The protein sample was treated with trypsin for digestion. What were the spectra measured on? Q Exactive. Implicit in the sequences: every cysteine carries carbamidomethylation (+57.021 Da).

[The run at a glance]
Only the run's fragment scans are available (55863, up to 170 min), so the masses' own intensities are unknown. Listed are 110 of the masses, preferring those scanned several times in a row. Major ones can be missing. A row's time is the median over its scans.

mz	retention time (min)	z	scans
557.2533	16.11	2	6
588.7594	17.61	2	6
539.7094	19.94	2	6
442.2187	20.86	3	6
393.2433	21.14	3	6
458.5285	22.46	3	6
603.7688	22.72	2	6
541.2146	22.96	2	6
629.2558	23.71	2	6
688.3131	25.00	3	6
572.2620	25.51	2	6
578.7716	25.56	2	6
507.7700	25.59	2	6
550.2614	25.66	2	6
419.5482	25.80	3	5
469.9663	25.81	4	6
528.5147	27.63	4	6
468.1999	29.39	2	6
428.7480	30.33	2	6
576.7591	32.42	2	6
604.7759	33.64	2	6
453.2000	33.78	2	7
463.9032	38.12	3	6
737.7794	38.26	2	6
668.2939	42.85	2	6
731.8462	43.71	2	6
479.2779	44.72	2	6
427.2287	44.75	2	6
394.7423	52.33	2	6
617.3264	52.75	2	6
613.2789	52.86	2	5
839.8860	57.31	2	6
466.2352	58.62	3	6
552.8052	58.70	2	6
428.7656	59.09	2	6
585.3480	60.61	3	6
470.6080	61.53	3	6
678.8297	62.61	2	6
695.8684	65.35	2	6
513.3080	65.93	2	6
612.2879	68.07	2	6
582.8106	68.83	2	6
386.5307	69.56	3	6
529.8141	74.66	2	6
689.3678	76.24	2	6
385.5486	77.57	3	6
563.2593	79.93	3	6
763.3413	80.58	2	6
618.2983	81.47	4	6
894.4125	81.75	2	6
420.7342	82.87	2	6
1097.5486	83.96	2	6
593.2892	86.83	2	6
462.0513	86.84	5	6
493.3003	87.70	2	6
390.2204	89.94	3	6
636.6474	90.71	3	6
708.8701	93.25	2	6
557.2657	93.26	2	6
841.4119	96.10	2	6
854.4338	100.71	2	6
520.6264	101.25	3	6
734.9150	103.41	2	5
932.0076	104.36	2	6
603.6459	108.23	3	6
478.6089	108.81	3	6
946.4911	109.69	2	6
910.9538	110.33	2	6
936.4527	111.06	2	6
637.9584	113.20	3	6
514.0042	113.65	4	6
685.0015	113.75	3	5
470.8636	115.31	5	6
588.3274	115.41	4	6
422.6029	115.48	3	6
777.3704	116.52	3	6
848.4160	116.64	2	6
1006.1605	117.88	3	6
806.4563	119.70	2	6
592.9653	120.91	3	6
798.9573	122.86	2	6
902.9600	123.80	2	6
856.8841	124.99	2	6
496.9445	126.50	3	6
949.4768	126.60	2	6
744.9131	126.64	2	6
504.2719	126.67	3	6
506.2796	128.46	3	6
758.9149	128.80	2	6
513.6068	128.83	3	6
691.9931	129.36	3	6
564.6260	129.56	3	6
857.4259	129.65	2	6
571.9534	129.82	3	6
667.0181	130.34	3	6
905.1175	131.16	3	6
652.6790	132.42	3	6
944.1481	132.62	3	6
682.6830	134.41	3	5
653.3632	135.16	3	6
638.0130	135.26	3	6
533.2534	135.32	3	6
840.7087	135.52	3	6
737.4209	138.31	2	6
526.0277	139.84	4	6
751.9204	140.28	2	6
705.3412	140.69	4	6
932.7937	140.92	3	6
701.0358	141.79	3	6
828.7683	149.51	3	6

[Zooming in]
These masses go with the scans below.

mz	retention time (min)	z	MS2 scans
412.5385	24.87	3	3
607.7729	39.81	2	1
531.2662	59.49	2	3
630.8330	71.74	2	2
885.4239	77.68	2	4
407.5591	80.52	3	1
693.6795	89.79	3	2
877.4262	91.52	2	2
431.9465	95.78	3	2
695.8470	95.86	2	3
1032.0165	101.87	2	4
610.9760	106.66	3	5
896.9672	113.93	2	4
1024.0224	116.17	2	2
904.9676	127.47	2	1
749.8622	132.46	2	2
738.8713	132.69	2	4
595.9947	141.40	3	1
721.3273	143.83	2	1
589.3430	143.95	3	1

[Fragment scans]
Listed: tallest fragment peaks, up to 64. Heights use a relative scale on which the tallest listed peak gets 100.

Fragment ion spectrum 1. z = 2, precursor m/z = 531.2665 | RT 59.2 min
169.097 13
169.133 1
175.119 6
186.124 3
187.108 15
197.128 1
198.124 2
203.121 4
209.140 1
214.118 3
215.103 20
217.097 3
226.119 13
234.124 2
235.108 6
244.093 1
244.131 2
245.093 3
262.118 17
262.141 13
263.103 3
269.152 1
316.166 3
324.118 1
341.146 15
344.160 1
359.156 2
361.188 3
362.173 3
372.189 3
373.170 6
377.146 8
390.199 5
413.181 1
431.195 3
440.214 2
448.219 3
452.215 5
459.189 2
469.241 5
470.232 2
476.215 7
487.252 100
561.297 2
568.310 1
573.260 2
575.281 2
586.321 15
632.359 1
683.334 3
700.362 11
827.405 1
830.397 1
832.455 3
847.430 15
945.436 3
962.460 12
Annotation: 262.14 y2, 390.20 y3, 487.25 y4, 244.13 y4++, 586.32 y5, 700.36 y6, 847.43 y7, 962.46 y8, 215.10 b2, 362.17 b3, 476.22 b4, 575.28 b5, 372.19 y3-H2O, 373.17 y3-NH3, 469.24 y4-H2O, 568.31 y5-H2O, 683.33 y6-NH3, 830.40 y7-NH3, 945.44 y8-NH3, 344.16 b3-H2O, 459.19 b4-NH3, 187.11 a2, 448.22 a4, 169.13 internal VP-CO, 186.12 internal NV-CO, 197.13 internal VP, 198.12 internal PQ-CO, 214.12 internal NV, 226.12 internal PQ, 234.12 internal FN-CO, 235.11 internal DF-CO, 244.09 internal QD, 262.12 internal FN, 263.10 internal DF, 341.15 internal PQD, 361.19 internal FNV, 377.15 internal DFN, 440.21 internal VPQD
Top candidate: VDFNVPQDK (99%)

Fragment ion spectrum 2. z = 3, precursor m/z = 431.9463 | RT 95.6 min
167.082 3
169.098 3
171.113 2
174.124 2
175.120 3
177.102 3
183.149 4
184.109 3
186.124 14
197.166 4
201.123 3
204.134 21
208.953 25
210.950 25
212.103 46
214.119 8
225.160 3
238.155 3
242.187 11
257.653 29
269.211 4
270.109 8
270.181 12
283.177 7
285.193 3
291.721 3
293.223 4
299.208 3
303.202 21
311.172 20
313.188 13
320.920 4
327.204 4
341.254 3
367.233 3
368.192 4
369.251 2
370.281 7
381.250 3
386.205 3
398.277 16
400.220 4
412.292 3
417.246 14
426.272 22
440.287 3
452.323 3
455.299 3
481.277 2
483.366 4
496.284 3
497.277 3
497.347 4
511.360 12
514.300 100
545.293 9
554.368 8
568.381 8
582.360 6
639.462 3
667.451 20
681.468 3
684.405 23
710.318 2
Annotation: 204.13 y2, 303.20 y3, 417.25 y4, 514.30 y5, 257.65 y5++, 684.41 y7, 242.19 b2, 341.25 b3, 398.28 b4, 511.36 b5, 667.45 b7, 186.12 y2-H2O, 285.19 y3-H2O, 400.22 y4-NH3, 497.28 y5-NH3, 582.36 y12-NH3++, 225.16 b2-NH3, 381.25 b4-NH3, 370.28 a4, 483.37 a5, 426.27 precursor-NH3+++, 171.11 internal GI, 184.11 internal PN-CO, 212.10 internal PN, 214.12 internal NV, 270.18 internal VGI, 311.17 internal PNV, 327.20 internal GIVG, 367.23 internal VGLP, 368.19 internal PNVG, 369.25 internal VGIV
Top candidate: LKVGIVGLPNVGK (99%)

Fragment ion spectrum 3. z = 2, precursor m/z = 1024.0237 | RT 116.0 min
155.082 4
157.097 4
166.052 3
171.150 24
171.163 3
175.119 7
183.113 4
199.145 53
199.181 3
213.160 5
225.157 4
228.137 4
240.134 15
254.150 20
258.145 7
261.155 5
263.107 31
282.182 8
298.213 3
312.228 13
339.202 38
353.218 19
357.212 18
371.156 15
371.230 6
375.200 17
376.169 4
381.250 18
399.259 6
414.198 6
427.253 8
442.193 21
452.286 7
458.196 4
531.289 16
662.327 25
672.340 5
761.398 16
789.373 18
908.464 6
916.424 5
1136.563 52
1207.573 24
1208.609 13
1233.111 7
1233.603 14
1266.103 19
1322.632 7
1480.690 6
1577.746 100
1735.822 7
Annotation: 261.16 y2, 375.20 y3, 531.29 y5, 662.33 y6, 761.40 y7, 908.46 y8, 1136.56 y10, 1322.63 y12, 1480.69 y14, 1577.75 y15, 789.37 y15++, 1735.82 y17, 199.15 b2, 312.23 b3, 399.26 b4, 381.25 b4-H2O, 452.29 b5-H2O, 171.15 a2, 157.10 internal GV, 213.16 internal VI, 371.16 internal PSAD, 371.23 internal VISA, 376.17 internal PMF, 442.19 internal PSADA
Top candidate: VVISAPSADAPMFVMGVNNK (99%)

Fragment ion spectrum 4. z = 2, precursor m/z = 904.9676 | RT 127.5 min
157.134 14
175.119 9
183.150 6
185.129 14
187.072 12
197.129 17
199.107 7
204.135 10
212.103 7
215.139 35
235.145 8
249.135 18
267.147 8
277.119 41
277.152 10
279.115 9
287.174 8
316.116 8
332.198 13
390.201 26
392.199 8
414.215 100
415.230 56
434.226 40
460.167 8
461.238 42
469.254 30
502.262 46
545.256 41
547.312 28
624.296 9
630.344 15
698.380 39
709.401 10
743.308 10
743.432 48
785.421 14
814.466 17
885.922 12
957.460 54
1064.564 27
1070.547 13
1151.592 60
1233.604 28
Annotation: 434.23 y4, 547.31 y5, 743.43 y7, 814.47 y8, 1064.56 y10, 1151.59 y11, 267.15 b2, 414.22 b3, 545.26 b4, 249.14 b2-H2O, 392.20 internal FML
Top candidate: IH[Oxidation]FMLSSYAPVISAEK (70%); or none of these (30%)

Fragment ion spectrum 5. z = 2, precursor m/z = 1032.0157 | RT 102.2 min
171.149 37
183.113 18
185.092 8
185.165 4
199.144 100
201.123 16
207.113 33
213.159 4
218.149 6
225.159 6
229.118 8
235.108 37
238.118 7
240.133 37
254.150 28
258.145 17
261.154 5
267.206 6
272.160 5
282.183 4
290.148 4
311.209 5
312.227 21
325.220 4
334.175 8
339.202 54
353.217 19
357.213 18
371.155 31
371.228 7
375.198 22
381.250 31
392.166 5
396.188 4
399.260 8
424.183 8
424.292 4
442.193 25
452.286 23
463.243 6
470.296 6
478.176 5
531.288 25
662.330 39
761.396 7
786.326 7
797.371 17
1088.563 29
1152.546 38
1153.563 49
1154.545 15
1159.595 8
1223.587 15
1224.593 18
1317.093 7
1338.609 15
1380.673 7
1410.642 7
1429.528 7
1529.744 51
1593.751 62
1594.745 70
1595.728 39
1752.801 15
Relative to scan 3, this peptide measures about 15.98 Da heavier. Shared peaks include that scan's b2, b3, b4, y2, y3, y5, y6 and y7. Moved by the same mass, divided by the ion's charge: scan 3's y10 to 1152.55, y12 to 1338.61, y15 to 1593.75, y15++ to 797.37.
Annotation: 261.15 y2, 375.20 y3, 531.29 y5, 662.33 y6, 761.40 y7, 1152.55 y10, 1223.59 y11, 1338.61 y12, 1593.75 y15, 797.37 y15++, 199.14 b2, 312.23 b3, 399.26 b4, 470.30 b5, 1159.60 y11-CH4SO, 1529.74 y15-CH4SO, 381.25 b4-H2O, 452.29 b5-H2O, 171.15 a2, 254.15 internal ISA-H2O, 272.16 internal ISA, 371.16 internal PSAD, 371.23 internal VISA, 392.17 internal PM[Oxidation]F, 442.19 internal PSADA, 1224.59 y11 iso1, 1594.75 y15 iso1
Top candidate: VVISAPSADAPM[Oxidation]FVMGVNNK (99%)

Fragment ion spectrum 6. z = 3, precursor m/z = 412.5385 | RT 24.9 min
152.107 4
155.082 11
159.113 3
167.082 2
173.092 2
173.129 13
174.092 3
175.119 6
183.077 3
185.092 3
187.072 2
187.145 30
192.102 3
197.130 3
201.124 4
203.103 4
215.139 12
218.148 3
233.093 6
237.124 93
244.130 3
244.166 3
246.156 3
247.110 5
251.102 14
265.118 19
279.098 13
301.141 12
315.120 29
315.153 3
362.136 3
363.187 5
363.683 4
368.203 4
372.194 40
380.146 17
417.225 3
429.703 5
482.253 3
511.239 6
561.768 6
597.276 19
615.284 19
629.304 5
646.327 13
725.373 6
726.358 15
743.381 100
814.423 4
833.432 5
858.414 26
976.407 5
Annotation: 175.12 y1, 246.16 y2, 185.09 b2, 743.38 b7, 372.19 b7++, 858.41 b8, 167.08 b2-H2O, 725.37 b7-H2O, 726.36 b7-NH3, 363.68 b7-NH3++
Top candidate: SPTLKDTDMAR at M+1 (30%); or none of these (70%)

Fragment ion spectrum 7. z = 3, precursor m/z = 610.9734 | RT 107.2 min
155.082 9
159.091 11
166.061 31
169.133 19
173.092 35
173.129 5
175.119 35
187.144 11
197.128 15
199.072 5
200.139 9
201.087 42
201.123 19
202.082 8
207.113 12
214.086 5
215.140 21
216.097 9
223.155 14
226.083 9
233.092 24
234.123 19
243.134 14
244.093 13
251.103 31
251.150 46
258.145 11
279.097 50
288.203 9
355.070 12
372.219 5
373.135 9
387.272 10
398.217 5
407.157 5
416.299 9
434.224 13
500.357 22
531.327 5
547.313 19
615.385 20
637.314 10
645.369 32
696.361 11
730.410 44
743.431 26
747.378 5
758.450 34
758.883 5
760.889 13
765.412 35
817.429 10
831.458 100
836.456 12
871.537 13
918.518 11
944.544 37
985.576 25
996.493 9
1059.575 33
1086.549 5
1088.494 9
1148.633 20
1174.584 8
Annotation: none
Top candidate: unknown

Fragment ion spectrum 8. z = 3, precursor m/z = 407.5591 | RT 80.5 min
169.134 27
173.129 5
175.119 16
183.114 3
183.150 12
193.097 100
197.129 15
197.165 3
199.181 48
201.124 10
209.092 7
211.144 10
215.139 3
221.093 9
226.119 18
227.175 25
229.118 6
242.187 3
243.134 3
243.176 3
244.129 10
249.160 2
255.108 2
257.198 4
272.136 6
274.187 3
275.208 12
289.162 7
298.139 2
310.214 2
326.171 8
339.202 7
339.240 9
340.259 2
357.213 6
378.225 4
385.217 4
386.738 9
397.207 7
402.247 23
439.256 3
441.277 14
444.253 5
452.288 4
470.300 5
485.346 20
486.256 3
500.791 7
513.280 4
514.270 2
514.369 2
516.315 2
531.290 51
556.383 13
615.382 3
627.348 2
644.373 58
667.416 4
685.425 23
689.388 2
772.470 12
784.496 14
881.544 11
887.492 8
Annotation: none
Top candidate: no reliable match

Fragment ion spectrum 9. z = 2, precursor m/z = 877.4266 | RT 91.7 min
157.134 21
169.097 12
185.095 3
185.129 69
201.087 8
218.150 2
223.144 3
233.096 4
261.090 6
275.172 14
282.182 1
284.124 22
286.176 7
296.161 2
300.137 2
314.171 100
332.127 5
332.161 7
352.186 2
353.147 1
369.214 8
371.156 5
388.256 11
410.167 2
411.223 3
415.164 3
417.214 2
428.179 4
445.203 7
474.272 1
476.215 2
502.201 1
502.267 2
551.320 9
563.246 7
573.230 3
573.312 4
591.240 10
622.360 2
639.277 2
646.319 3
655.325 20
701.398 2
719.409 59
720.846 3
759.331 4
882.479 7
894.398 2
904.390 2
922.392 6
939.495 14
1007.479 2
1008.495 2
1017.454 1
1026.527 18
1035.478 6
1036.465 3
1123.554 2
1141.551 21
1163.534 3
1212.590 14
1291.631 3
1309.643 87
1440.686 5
Annotation: 218.15 y2, 275.17 y3, 388.26 y4, 551.32 y5, 622.36 y6, 719.41 y7, 882.48 y8, 939.50 y9, 1309.64 y13, 655.33 y13++, 1440.69 y14, 720.85 y14++, 185.13 b2, 314.17 b3, 1291.63 y13-H2O, 646.32 y13-H2O++, 296.16 b3-H2O, 157.13 a2, 286.18 a3, 169.10 internal PA, 201.09 internal AE, 233.10 internal EM-CO, 261.09 internal EM, 332.13 internal AEM, 332.16 internal YPA, 371.16 internal P[Oxidation]ADA, 428.18 internal P[Oxidation]ADAG, 502.27 internal PAYLG, 591.24 internal P[Oxidation]ADAGY
Top candidate: LAEMP[Oxidation]ADAGYPAYLGAK (95%); or LAEMPADAGYP[Oxidation]AYLGAK (5%)
These differ only in where the modification sits.

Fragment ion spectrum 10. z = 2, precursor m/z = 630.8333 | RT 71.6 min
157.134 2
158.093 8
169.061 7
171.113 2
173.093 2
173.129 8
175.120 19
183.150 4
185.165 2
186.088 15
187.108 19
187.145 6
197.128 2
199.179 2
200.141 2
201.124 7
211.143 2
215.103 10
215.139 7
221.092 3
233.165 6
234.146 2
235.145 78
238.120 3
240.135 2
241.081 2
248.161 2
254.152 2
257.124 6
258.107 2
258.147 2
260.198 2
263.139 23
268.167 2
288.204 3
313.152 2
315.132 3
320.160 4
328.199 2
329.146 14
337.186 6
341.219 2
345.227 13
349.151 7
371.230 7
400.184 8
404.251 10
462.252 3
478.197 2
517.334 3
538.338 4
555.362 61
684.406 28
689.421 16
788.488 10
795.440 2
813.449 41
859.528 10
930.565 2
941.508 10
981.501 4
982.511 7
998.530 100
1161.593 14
Annotation: 175.12 y1, 288.20 y2, 345.23 y3, 555.36 y5, 684.41 y6, 813.45 y7, 941.51 y8, 998.53 y9, 1161.59 y10, 263.14 b2, 320.16 b3, 158.09 y1-NH3, 328.20 y3-NH3, 538.34 y5-NH3, 795.44 y7-H2O, 462.25 y8-H2O++, 981.50 y9-NH3, 235.15 a2, 171.11 internal LG, 183.15 internal PL-CO, 186.09 internal GQ, 211.14 internal PL, 221.09 internal YG, 258.11 internal QE, 268.17 internal PLG, 315.13 internal GQE, 349.15 internal YGQ, 478.20 internal YGQE
Top candidate: VYGQEEPLGLR (99%)

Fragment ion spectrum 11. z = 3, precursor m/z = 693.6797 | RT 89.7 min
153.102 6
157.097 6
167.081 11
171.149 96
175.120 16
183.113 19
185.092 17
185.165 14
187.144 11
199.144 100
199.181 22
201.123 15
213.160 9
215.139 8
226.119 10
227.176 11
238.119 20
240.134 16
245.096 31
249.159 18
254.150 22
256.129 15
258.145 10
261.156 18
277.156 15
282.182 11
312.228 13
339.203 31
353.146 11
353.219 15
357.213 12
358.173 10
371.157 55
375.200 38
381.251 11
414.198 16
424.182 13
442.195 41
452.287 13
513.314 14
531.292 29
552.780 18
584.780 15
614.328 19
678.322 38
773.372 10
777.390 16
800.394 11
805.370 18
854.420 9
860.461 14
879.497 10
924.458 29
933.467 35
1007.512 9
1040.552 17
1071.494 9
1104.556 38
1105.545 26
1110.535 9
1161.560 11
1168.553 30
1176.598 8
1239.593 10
Compared with scan 5, this peptide measures about 16.00 Da heavier. Shared peaks include that scan's b2, b3, y2, y3 and y5. Shifted by that mass, divided by the ion's charge: that scan's y6 to 678.32, y7 to 777.39, y10 to 1168.55, y11 to 1239.59, y15++ to 805.37.
Annotation: 261.16 y2, 375.20 y3, 531.29 y5, 678.32 y6, 777.39 y7, 924.46 y8, 1071.49 y9, 1168.55 y10, 584.78 y10++, 1239.59 y11, 805.37 y15++, 199.14 b2, 312.23 b3, 358.17 y3-NH3, 614.33 y6-CH4SO, 860.46 y8-CH4SO, 1104.56 y10-CH4SO, 552.78 y10-CH4SO++, 773.37 y15-CH4SO++, 381.25 b4-H2O, 452.29 b5-H2O, 171.15 a2, 238.12 internal SAP-H2O, 256.13 internal SAP, 371.16 internal PSAD, 442.20 internal PSADA
Top candidate: VVISAPSADAPM[Oxidation]FVM[Oxidation]GVNNK (99%)

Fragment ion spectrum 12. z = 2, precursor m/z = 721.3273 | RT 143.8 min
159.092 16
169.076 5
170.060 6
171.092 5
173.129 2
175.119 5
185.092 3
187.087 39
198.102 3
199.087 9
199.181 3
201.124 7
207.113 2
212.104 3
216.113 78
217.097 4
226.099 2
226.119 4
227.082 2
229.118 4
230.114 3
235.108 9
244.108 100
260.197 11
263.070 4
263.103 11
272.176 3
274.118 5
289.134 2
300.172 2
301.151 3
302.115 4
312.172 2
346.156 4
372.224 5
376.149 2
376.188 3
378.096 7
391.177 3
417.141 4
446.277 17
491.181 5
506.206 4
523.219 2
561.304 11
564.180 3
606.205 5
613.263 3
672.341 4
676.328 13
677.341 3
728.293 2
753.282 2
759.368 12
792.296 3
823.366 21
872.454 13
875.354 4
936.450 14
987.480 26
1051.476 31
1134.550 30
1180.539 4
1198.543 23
Annotation: 260.20 y2, 446.28 y3, 561.30 y4, 676.33 y5, 823.37 y6, 936.45 y7, 1051.48 y8, 1198.54 y9, 244.11 b2, 391.18 b3, 506.21 b4, 759.37 y6-CH4SO, 872.45 y7-CH4SO, 987.48 y8-CH4SO, 1134.55 y9-CH4SO, 1180.54 y9-H2O, 226.10 b2-H2O, 216.11 a2, 201.12 internal DL-CO, 229.12 internal DL, 235.11 internal FD-CO, 263.07 internal M[Oxidation]D, 263.10 internal FD, 272.18 internal WL-CO, 274.12 internal DW-CO, 300.17 internal WL, 302.12 internal DW, 376.19 internal FDL, 378.10 internal M[Oxidation]DD, 417.14 internal DDW, 491.18 internal DLM[Oxidation]D, 523.22 internal FDLM[Oxidation], 564.18 internal M[Oxidation]DDW, 159.09 immonium W
Top candidate: GWFDLM[Oxidation]DDWLK (99%)

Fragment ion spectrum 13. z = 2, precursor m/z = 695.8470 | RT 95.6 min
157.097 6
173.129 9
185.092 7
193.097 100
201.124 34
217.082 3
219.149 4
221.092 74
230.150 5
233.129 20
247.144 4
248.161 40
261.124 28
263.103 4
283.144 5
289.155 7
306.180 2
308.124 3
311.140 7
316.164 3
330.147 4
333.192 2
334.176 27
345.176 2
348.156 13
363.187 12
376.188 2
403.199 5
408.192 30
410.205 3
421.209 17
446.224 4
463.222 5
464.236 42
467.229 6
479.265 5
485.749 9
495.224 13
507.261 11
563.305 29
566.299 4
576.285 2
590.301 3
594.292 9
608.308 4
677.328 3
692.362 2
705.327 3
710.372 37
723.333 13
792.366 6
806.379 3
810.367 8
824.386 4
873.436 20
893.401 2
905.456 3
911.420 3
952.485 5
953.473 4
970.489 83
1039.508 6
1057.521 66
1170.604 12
Annotation: 248.16 y2, 363.19 y3, 464.24 y4, 563.31 y5, 710.37 y6, 873.44 y7, 970.49 y8, 485.75 y8++, 1057.52 y9, 1170.60 y10, 221.09 b2, 334.18 b3, 421.21 b4, 230.15 y2-H2O, 345.18 y3-H2O, 446.22 y4-H2O, 692.36 y6-H2O, 952.49 y8-H2O, 1039.51 y9-H2O, 316.16 b3-H2O, 403.20 b4-H2O, 193.10 a2, 306.18 a3, 157.10 internal SP-CO, 173.13 internal IS-CO, 185.09 internal SP, 201.12 internal IS, 217.08 internal TD, 219.15 internal FV-CO, 233.13 internal PY-CO, 247.14 internal FV, 261.12 internal PY, 283.14 internal YF-CO, 311.14 internal YF, 330.15 internal SPY-H2O, 348.16 internal SPY, 408.19 internal PYF, 410.21 internal YFV, 463.22 internal FVTD, 495.22 internal SPYF, 507.26 internal PYFV, 608.31 internal PYFVT, 723.33 internal PYFVTD
Top candidate: GYISPYFVTDTK (99%)

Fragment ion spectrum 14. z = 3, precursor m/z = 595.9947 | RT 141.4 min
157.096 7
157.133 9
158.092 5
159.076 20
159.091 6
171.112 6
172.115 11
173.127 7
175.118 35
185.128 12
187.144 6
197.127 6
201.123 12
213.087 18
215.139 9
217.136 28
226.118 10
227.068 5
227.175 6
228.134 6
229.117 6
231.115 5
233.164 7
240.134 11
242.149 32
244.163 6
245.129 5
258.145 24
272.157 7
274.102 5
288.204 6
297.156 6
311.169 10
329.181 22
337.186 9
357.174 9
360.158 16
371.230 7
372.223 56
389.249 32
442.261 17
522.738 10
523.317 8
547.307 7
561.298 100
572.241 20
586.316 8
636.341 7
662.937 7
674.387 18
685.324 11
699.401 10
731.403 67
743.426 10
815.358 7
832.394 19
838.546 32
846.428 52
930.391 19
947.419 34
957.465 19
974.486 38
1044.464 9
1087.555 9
Annotation: 175.12 y1, 288.20 y2, 389.25 y3, 561.30 y5, 674.39 y6, 731.40 y7, 846.43 y8, 974.49 y9, 159.08 b2, 272.16 b3, 329.18 b4, 442.26 b5, 586.32 b7, 699.40 b8, 158.09 y1-NH3, 372.22 y3-NH3, 957.47 y9-NH3, 311.17 b4-H2O, 244.16 a3, 157.13 internal AI-CO, 171.11 internal IG, 173.13 internal SL-CO, 185.13 internal AI, 187.14 internal TI-CO, 197.13 internal TI-H2O, 201.12 internal SL, 215.14 internal TI, 227.18 internal LL, 228.13 internal GIG, 240.13 internal IGS-H2O, 242.15 internal LQ, 258.15 internal IGS, 274.10 internal GDT, 357.17 internal LQD, 371.23 internal IGSL
Top candidate: SAIGIGSLLQDGLGDTIR (99%)

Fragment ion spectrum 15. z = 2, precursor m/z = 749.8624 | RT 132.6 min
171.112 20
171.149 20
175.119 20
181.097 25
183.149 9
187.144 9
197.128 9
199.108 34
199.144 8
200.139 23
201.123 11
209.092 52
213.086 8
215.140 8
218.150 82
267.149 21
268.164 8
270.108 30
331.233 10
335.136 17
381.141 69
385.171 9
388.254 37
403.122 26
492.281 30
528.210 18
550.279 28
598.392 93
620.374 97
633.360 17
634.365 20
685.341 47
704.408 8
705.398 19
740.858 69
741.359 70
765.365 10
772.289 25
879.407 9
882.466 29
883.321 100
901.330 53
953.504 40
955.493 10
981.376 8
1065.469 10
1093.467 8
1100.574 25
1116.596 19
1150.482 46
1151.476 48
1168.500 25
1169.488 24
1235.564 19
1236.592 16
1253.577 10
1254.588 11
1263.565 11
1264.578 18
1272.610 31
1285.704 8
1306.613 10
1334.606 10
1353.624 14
Annotation: 218.15 y2, 331.23 y3, 388.25 y4, 598.39 y6, 882.47 y8, 953.50 y9, 1100.57 y10, 1272.61 y12, 685.34 y13++, 901.33 b8, 1168.50 b11, 200.14 y2-H2O, 201.12 y2-NH3, 209.09 b2-H2O, 381.14 b4-H2O, 528.21 b5-H2O, 883.32 b8-H2O, 1093.47 b10-H2O, 1150.48 b11-H2O, 1263.57 b12-H2O, 1334.61 b13-H2O, 199.11 a2, 740.86 precursor-H2O++, 171.11 internal LG, 268.16 internal PLG, 270.11 internal PGD, 741.36 precursor-H2O++ iso1, 1151.48 b11-H2O iso1
Top candidate: EPGDFAFDPLGLAK plus a sodium ion in place of a proton (+21.982 Da), site not determined (90%)

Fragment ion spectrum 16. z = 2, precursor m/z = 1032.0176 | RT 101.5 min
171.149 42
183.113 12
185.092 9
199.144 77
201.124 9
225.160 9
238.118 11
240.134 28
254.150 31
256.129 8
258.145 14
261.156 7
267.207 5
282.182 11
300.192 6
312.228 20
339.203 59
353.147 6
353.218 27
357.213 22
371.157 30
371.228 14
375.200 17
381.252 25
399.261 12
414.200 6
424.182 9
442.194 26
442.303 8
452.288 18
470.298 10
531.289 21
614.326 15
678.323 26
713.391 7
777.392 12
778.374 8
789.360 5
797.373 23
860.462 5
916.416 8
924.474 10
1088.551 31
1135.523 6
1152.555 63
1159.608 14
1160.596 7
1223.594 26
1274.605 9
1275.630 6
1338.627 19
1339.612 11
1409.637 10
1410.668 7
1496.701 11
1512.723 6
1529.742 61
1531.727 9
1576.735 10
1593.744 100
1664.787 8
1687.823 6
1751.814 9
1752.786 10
The same precursor as scan 5. A modification may sit on another residue here, which would move the fragments between the two sites. The peaks in common include scan 5's y2, y3, y5, y10, y11, y12, y15 and y15++.
Annotation: 261.16 y2, 375.20 y3, 531.29 y5, 678.32 y6, 777.39 y7, 1152.56 y10, 1223.59 y11, 1338.63 y12, 1496.70 y14, 1593.74 y15, 797.37 y15++, 1664.79 y16, 1751.81 y17, 199.14 b2, 312.23 b3, 399.26 b4, 470.30 b5, 614.33 y6-CH4SO, 713.39 y7-CH4SO, 860.46 y8-CH4SO, 1088.55 y10-CH4SO, 1135.52 y10-NH3, 1529.74 y15-CH4SO, 1687.82 y17-CH4SO, 381.25 b4-H2O, 452.29 b5-H2O, 171.15 a2, 442.30 a5, 183.11 internal IS-H2O, 185.09 internal PS, 201.12 internal IS, 238.12 internal SAP-H2O, 256.13 internal SAP, 282.18 internal VIS-H2O, 300.19 internal VIS, 371.16 internal PSAD, 371.23 internal VISA, 442.19 internal PSADA
Top candidate: VVISAPSADAPMFVM[Oxidation]GVNNK (99%)

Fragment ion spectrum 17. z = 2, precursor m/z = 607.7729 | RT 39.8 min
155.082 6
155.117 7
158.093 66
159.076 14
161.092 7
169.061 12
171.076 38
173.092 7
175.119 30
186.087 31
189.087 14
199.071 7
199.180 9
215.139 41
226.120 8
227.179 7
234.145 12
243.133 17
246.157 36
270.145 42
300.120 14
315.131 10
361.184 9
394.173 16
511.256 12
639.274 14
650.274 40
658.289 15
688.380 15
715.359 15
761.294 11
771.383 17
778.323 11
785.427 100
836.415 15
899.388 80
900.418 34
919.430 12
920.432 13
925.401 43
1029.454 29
Annotation: 234.15 y2, 511.26 y4, 658.29 y5, 771.38 y6, 900.42 y7, 1029.45 y8, 186.09 b2, 315.13 b3, 836.42 y7-CH4SO, 169.06 b2-NH3, 158.09 a2
Top candidate: NAEELM[Oxidation]NYSK (99%)

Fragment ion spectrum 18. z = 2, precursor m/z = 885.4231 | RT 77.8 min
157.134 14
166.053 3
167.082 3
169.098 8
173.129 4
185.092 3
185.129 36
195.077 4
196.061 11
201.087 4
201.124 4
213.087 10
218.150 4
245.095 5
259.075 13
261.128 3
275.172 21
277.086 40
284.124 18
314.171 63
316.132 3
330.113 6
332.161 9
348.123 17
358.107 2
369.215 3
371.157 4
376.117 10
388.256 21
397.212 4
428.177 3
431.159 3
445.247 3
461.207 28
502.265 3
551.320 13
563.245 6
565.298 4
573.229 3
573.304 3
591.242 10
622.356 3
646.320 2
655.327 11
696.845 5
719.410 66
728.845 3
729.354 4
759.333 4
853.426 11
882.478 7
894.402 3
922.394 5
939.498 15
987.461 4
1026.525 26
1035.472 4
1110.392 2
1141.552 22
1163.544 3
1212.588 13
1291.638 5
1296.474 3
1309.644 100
Annotation: none
Top candidate: no reliable match

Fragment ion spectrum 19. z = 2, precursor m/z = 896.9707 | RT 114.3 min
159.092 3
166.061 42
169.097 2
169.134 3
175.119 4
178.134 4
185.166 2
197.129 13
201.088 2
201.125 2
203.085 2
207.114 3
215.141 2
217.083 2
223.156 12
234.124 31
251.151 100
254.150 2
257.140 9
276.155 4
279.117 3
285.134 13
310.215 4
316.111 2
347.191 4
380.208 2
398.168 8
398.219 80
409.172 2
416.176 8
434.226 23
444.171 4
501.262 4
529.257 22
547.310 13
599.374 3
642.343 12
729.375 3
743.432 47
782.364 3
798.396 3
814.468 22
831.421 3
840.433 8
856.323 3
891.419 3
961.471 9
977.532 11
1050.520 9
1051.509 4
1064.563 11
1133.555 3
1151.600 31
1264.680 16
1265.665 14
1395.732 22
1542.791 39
Annotation: 276.16 y2, 347.19 y3, 434.23 y4, 547.31 y5, 743.43 y7, 814.47 y8, 977.53 y9, 1064.56 y10, 1151.60 y11, 1264.68 y12, 1395.73 y13, 1542.79 y14, 840.43 y15++, 251.15 b2, 398.22 b3, 529.26 b4, 642.34 b5, 729.38 b6, 831.42 y15-H2O++, 380.21 b3-H2O, 798.40 b7-H2O, 961.47 b8-H2O, 223.16 a2, 501.26 a4, 169.10 internal AP, 169.13 internal PV-CO, 197.13 internal PV, 201.09 internal AE, 201.13 internal LS, 257.14 internal HF-CO, 279.12 internal FM, 285.13 internal HF, 310.22 internal PVI, 409.17 internal SSYA, 416.18 internal HFM
Top candidate: IHFMLSSYAPVISAEK (99%)

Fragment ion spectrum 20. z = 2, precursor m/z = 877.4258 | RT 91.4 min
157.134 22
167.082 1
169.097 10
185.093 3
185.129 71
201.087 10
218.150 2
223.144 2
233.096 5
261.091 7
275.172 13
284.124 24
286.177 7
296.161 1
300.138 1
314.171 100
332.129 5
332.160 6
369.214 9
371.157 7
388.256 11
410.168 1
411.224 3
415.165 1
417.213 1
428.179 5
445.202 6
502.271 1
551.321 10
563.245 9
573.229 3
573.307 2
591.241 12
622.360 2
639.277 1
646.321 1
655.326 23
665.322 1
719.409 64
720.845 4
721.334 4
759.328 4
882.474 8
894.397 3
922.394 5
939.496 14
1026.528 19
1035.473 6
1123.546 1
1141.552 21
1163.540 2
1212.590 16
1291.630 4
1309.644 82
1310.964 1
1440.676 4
The same precursor as scan 9 and at about the same time. Shared peaks include scan 9's y6, y7, y8, y9, y13, y13++, y14 and y14++.
Annotation: 218.15 y2, 275.17 y3, 388.26 y4, 551.32 y5, 622.36 y6, 719.41 y7, 882.47 y8, 939.50 y9, 1309.64 y13, 655.33 y13++, 1440.68 y14, 720.85 y14++, 185.13 b2, 314.17 b3, 1291.63 y13-H2O, 646.32 y13-H2O++, 296.16 b3-H2O, 157.13 a2, 286.18 a3, 169.10 internal PA, 185.09 internal P[Oxidation]A, 201.09 internal AE, 233.10 internal EM-CO, 261.09 internal EM, 332.13 internal AEM, 332.16 internal YPA, 371.16 internal P[Oxidation]ADA, 428.18 internal P[Oxidation]ADAG, 573.31 internal PAYLGA, 591.24 internal P[Oxidation]ADAGY
Top candidate: LAEMP[Oxidation]ADAGYPAYLGAK (60%); or LAEMPADAGYP[Oxidation]AYLGAK (40%)
These differ only in where the modification sits.

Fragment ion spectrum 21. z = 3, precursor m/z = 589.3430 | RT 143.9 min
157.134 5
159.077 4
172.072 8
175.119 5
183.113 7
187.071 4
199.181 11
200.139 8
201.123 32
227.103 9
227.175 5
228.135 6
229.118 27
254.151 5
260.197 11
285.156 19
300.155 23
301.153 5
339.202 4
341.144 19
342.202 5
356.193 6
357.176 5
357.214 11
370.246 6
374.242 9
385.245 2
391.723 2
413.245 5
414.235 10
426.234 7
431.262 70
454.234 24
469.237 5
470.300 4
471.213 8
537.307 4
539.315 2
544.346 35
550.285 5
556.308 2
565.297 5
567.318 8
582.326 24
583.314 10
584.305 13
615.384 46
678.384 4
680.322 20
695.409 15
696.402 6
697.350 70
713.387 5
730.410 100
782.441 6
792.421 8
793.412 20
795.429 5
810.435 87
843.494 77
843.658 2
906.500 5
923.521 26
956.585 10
Annotation: 544.35 y5, 615.38 y6, 730.41 y7, 843.49 y8, 956.59 y9, 229.12 b2, 357.21 b3, 583.31 b5, 697.35 b6, 810.44 b7, 923.52 b8, 713.39 y7-NH3, 413.25 y8-H2O++, 696.40 y13-H2O++, 339.20 b3-H2O, 565.30 b5-H2O, 680.32 b6-NH3, 792.42 b7-H2O, 793.41 b7-NH3, 906.50 b8-NH3, 567.32 b10-H2O++, 201.12 a2, 782.44 a7, 159.08 internal DA-CO, 187.07 internal DA, 199.18 internal LL-CO, 200.14 internal NL-CO, 227.10 internal PE, 227.18 internal LL, 228.14 internal NL, 300.16 internal LDA, 341.14 internal PEN, 342.20 internal LLD, 357.18 internal ENL, 454.23 internal PENL
Top candidate: DLKPENLLLDAALNVK (75%); or DLKPENLLLDALANVK (15%)
The order of two neighbouring residues is in doubt.

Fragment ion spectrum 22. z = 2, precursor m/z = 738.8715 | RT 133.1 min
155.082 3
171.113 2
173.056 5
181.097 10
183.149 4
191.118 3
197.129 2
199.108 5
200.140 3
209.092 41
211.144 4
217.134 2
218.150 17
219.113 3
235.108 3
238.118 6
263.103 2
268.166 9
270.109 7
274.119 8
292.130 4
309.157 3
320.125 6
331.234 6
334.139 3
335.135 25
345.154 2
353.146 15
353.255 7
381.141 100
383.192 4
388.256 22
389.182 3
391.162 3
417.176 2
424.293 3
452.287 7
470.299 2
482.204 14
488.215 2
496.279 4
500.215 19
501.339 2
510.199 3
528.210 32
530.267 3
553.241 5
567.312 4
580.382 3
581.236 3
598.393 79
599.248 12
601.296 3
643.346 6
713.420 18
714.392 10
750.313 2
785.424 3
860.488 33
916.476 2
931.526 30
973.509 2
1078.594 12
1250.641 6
Compared with scan 15, the neutral mass is about 21.98 Da lighter. The peaks in common include that scan's y2, y3, y4 and y6. Shifted by that mass: scan 15's y8 to 860.49, y9 to 931.53, y10 to 1078.59, y12 to 1250.64.
Annotation: 218.15 y2, 331.23 y3, 388.26 y4, 501.34 y5, 598.39 y6, 713.42 y7, 860.49 y8, 931.53 y9, 1078.59 y10, 1250.64 y12, 200.14 y2-H2O, 209.09 b2-H2O, 381.14 b4-H2O, 528.21 b5-H2O, 599.25 b6-H2O, 199.11 a2, 155.08 internal PG, 171.11 internal LG, 173.06 internal GD, 183.15 internal PL-CO, 191.12 internal FA-CO, 211.14 internal PL, 219.11 internal FA, 235.11 internal DF-CO, 263.10 internal DF, 268.17 internal PLG, 270.11 internal PGD, 320.13 internal GDF, 334.14 internal DFA, 383.19 internal DPLG, 391.16 internal GDFA, 417.18 internal PGDF, 452.29 internal PLGLA, 488.22 internal PGDFA
Top candidate: EPGDFAFDPLGLAK (99%)

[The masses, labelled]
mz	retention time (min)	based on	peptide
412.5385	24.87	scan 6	SPTLKDTDMAR at M+1 (only a guess)
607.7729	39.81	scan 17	NAEELM[Oxidation]NYSK
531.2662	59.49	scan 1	VDFNVPQDK
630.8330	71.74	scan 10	VYGQEEPLGLR
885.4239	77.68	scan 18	no label
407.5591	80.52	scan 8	no label
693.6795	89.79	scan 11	VVISAPSADAPM[Oxidation]FVM[Oxidation]GVNNK
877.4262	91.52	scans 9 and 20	LAEMP[Oxidation]ADAGYPAYLGAK (site uncertain)
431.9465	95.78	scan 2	LKVGIVGLPNVGK
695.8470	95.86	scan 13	GYISPYFVTDTK
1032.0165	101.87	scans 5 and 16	VVISAPSADAPMFVM[Oxidation]GVNNK
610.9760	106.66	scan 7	no label
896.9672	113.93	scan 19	IHFMLSSYAPVISAEK
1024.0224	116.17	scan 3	VVISAPSADAPMFVMGVNNK
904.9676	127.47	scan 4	IH[Oxidation]FMLSSYAPVISAEK (uncertain)
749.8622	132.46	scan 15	EPGDFAFDPLGLAK and a sodium ion in place of a proton (+21.982 Da), position not fixed by the fragments
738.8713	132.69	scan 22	EPGDFAFDPLGLAK
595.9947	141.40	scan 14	SAIGIGSLLQDGLGDTIR
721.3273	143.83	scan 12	GWFDLM[Oxidation]DDWLK
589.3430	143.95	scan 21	DLKPENLLLDAALNVK (uncertain)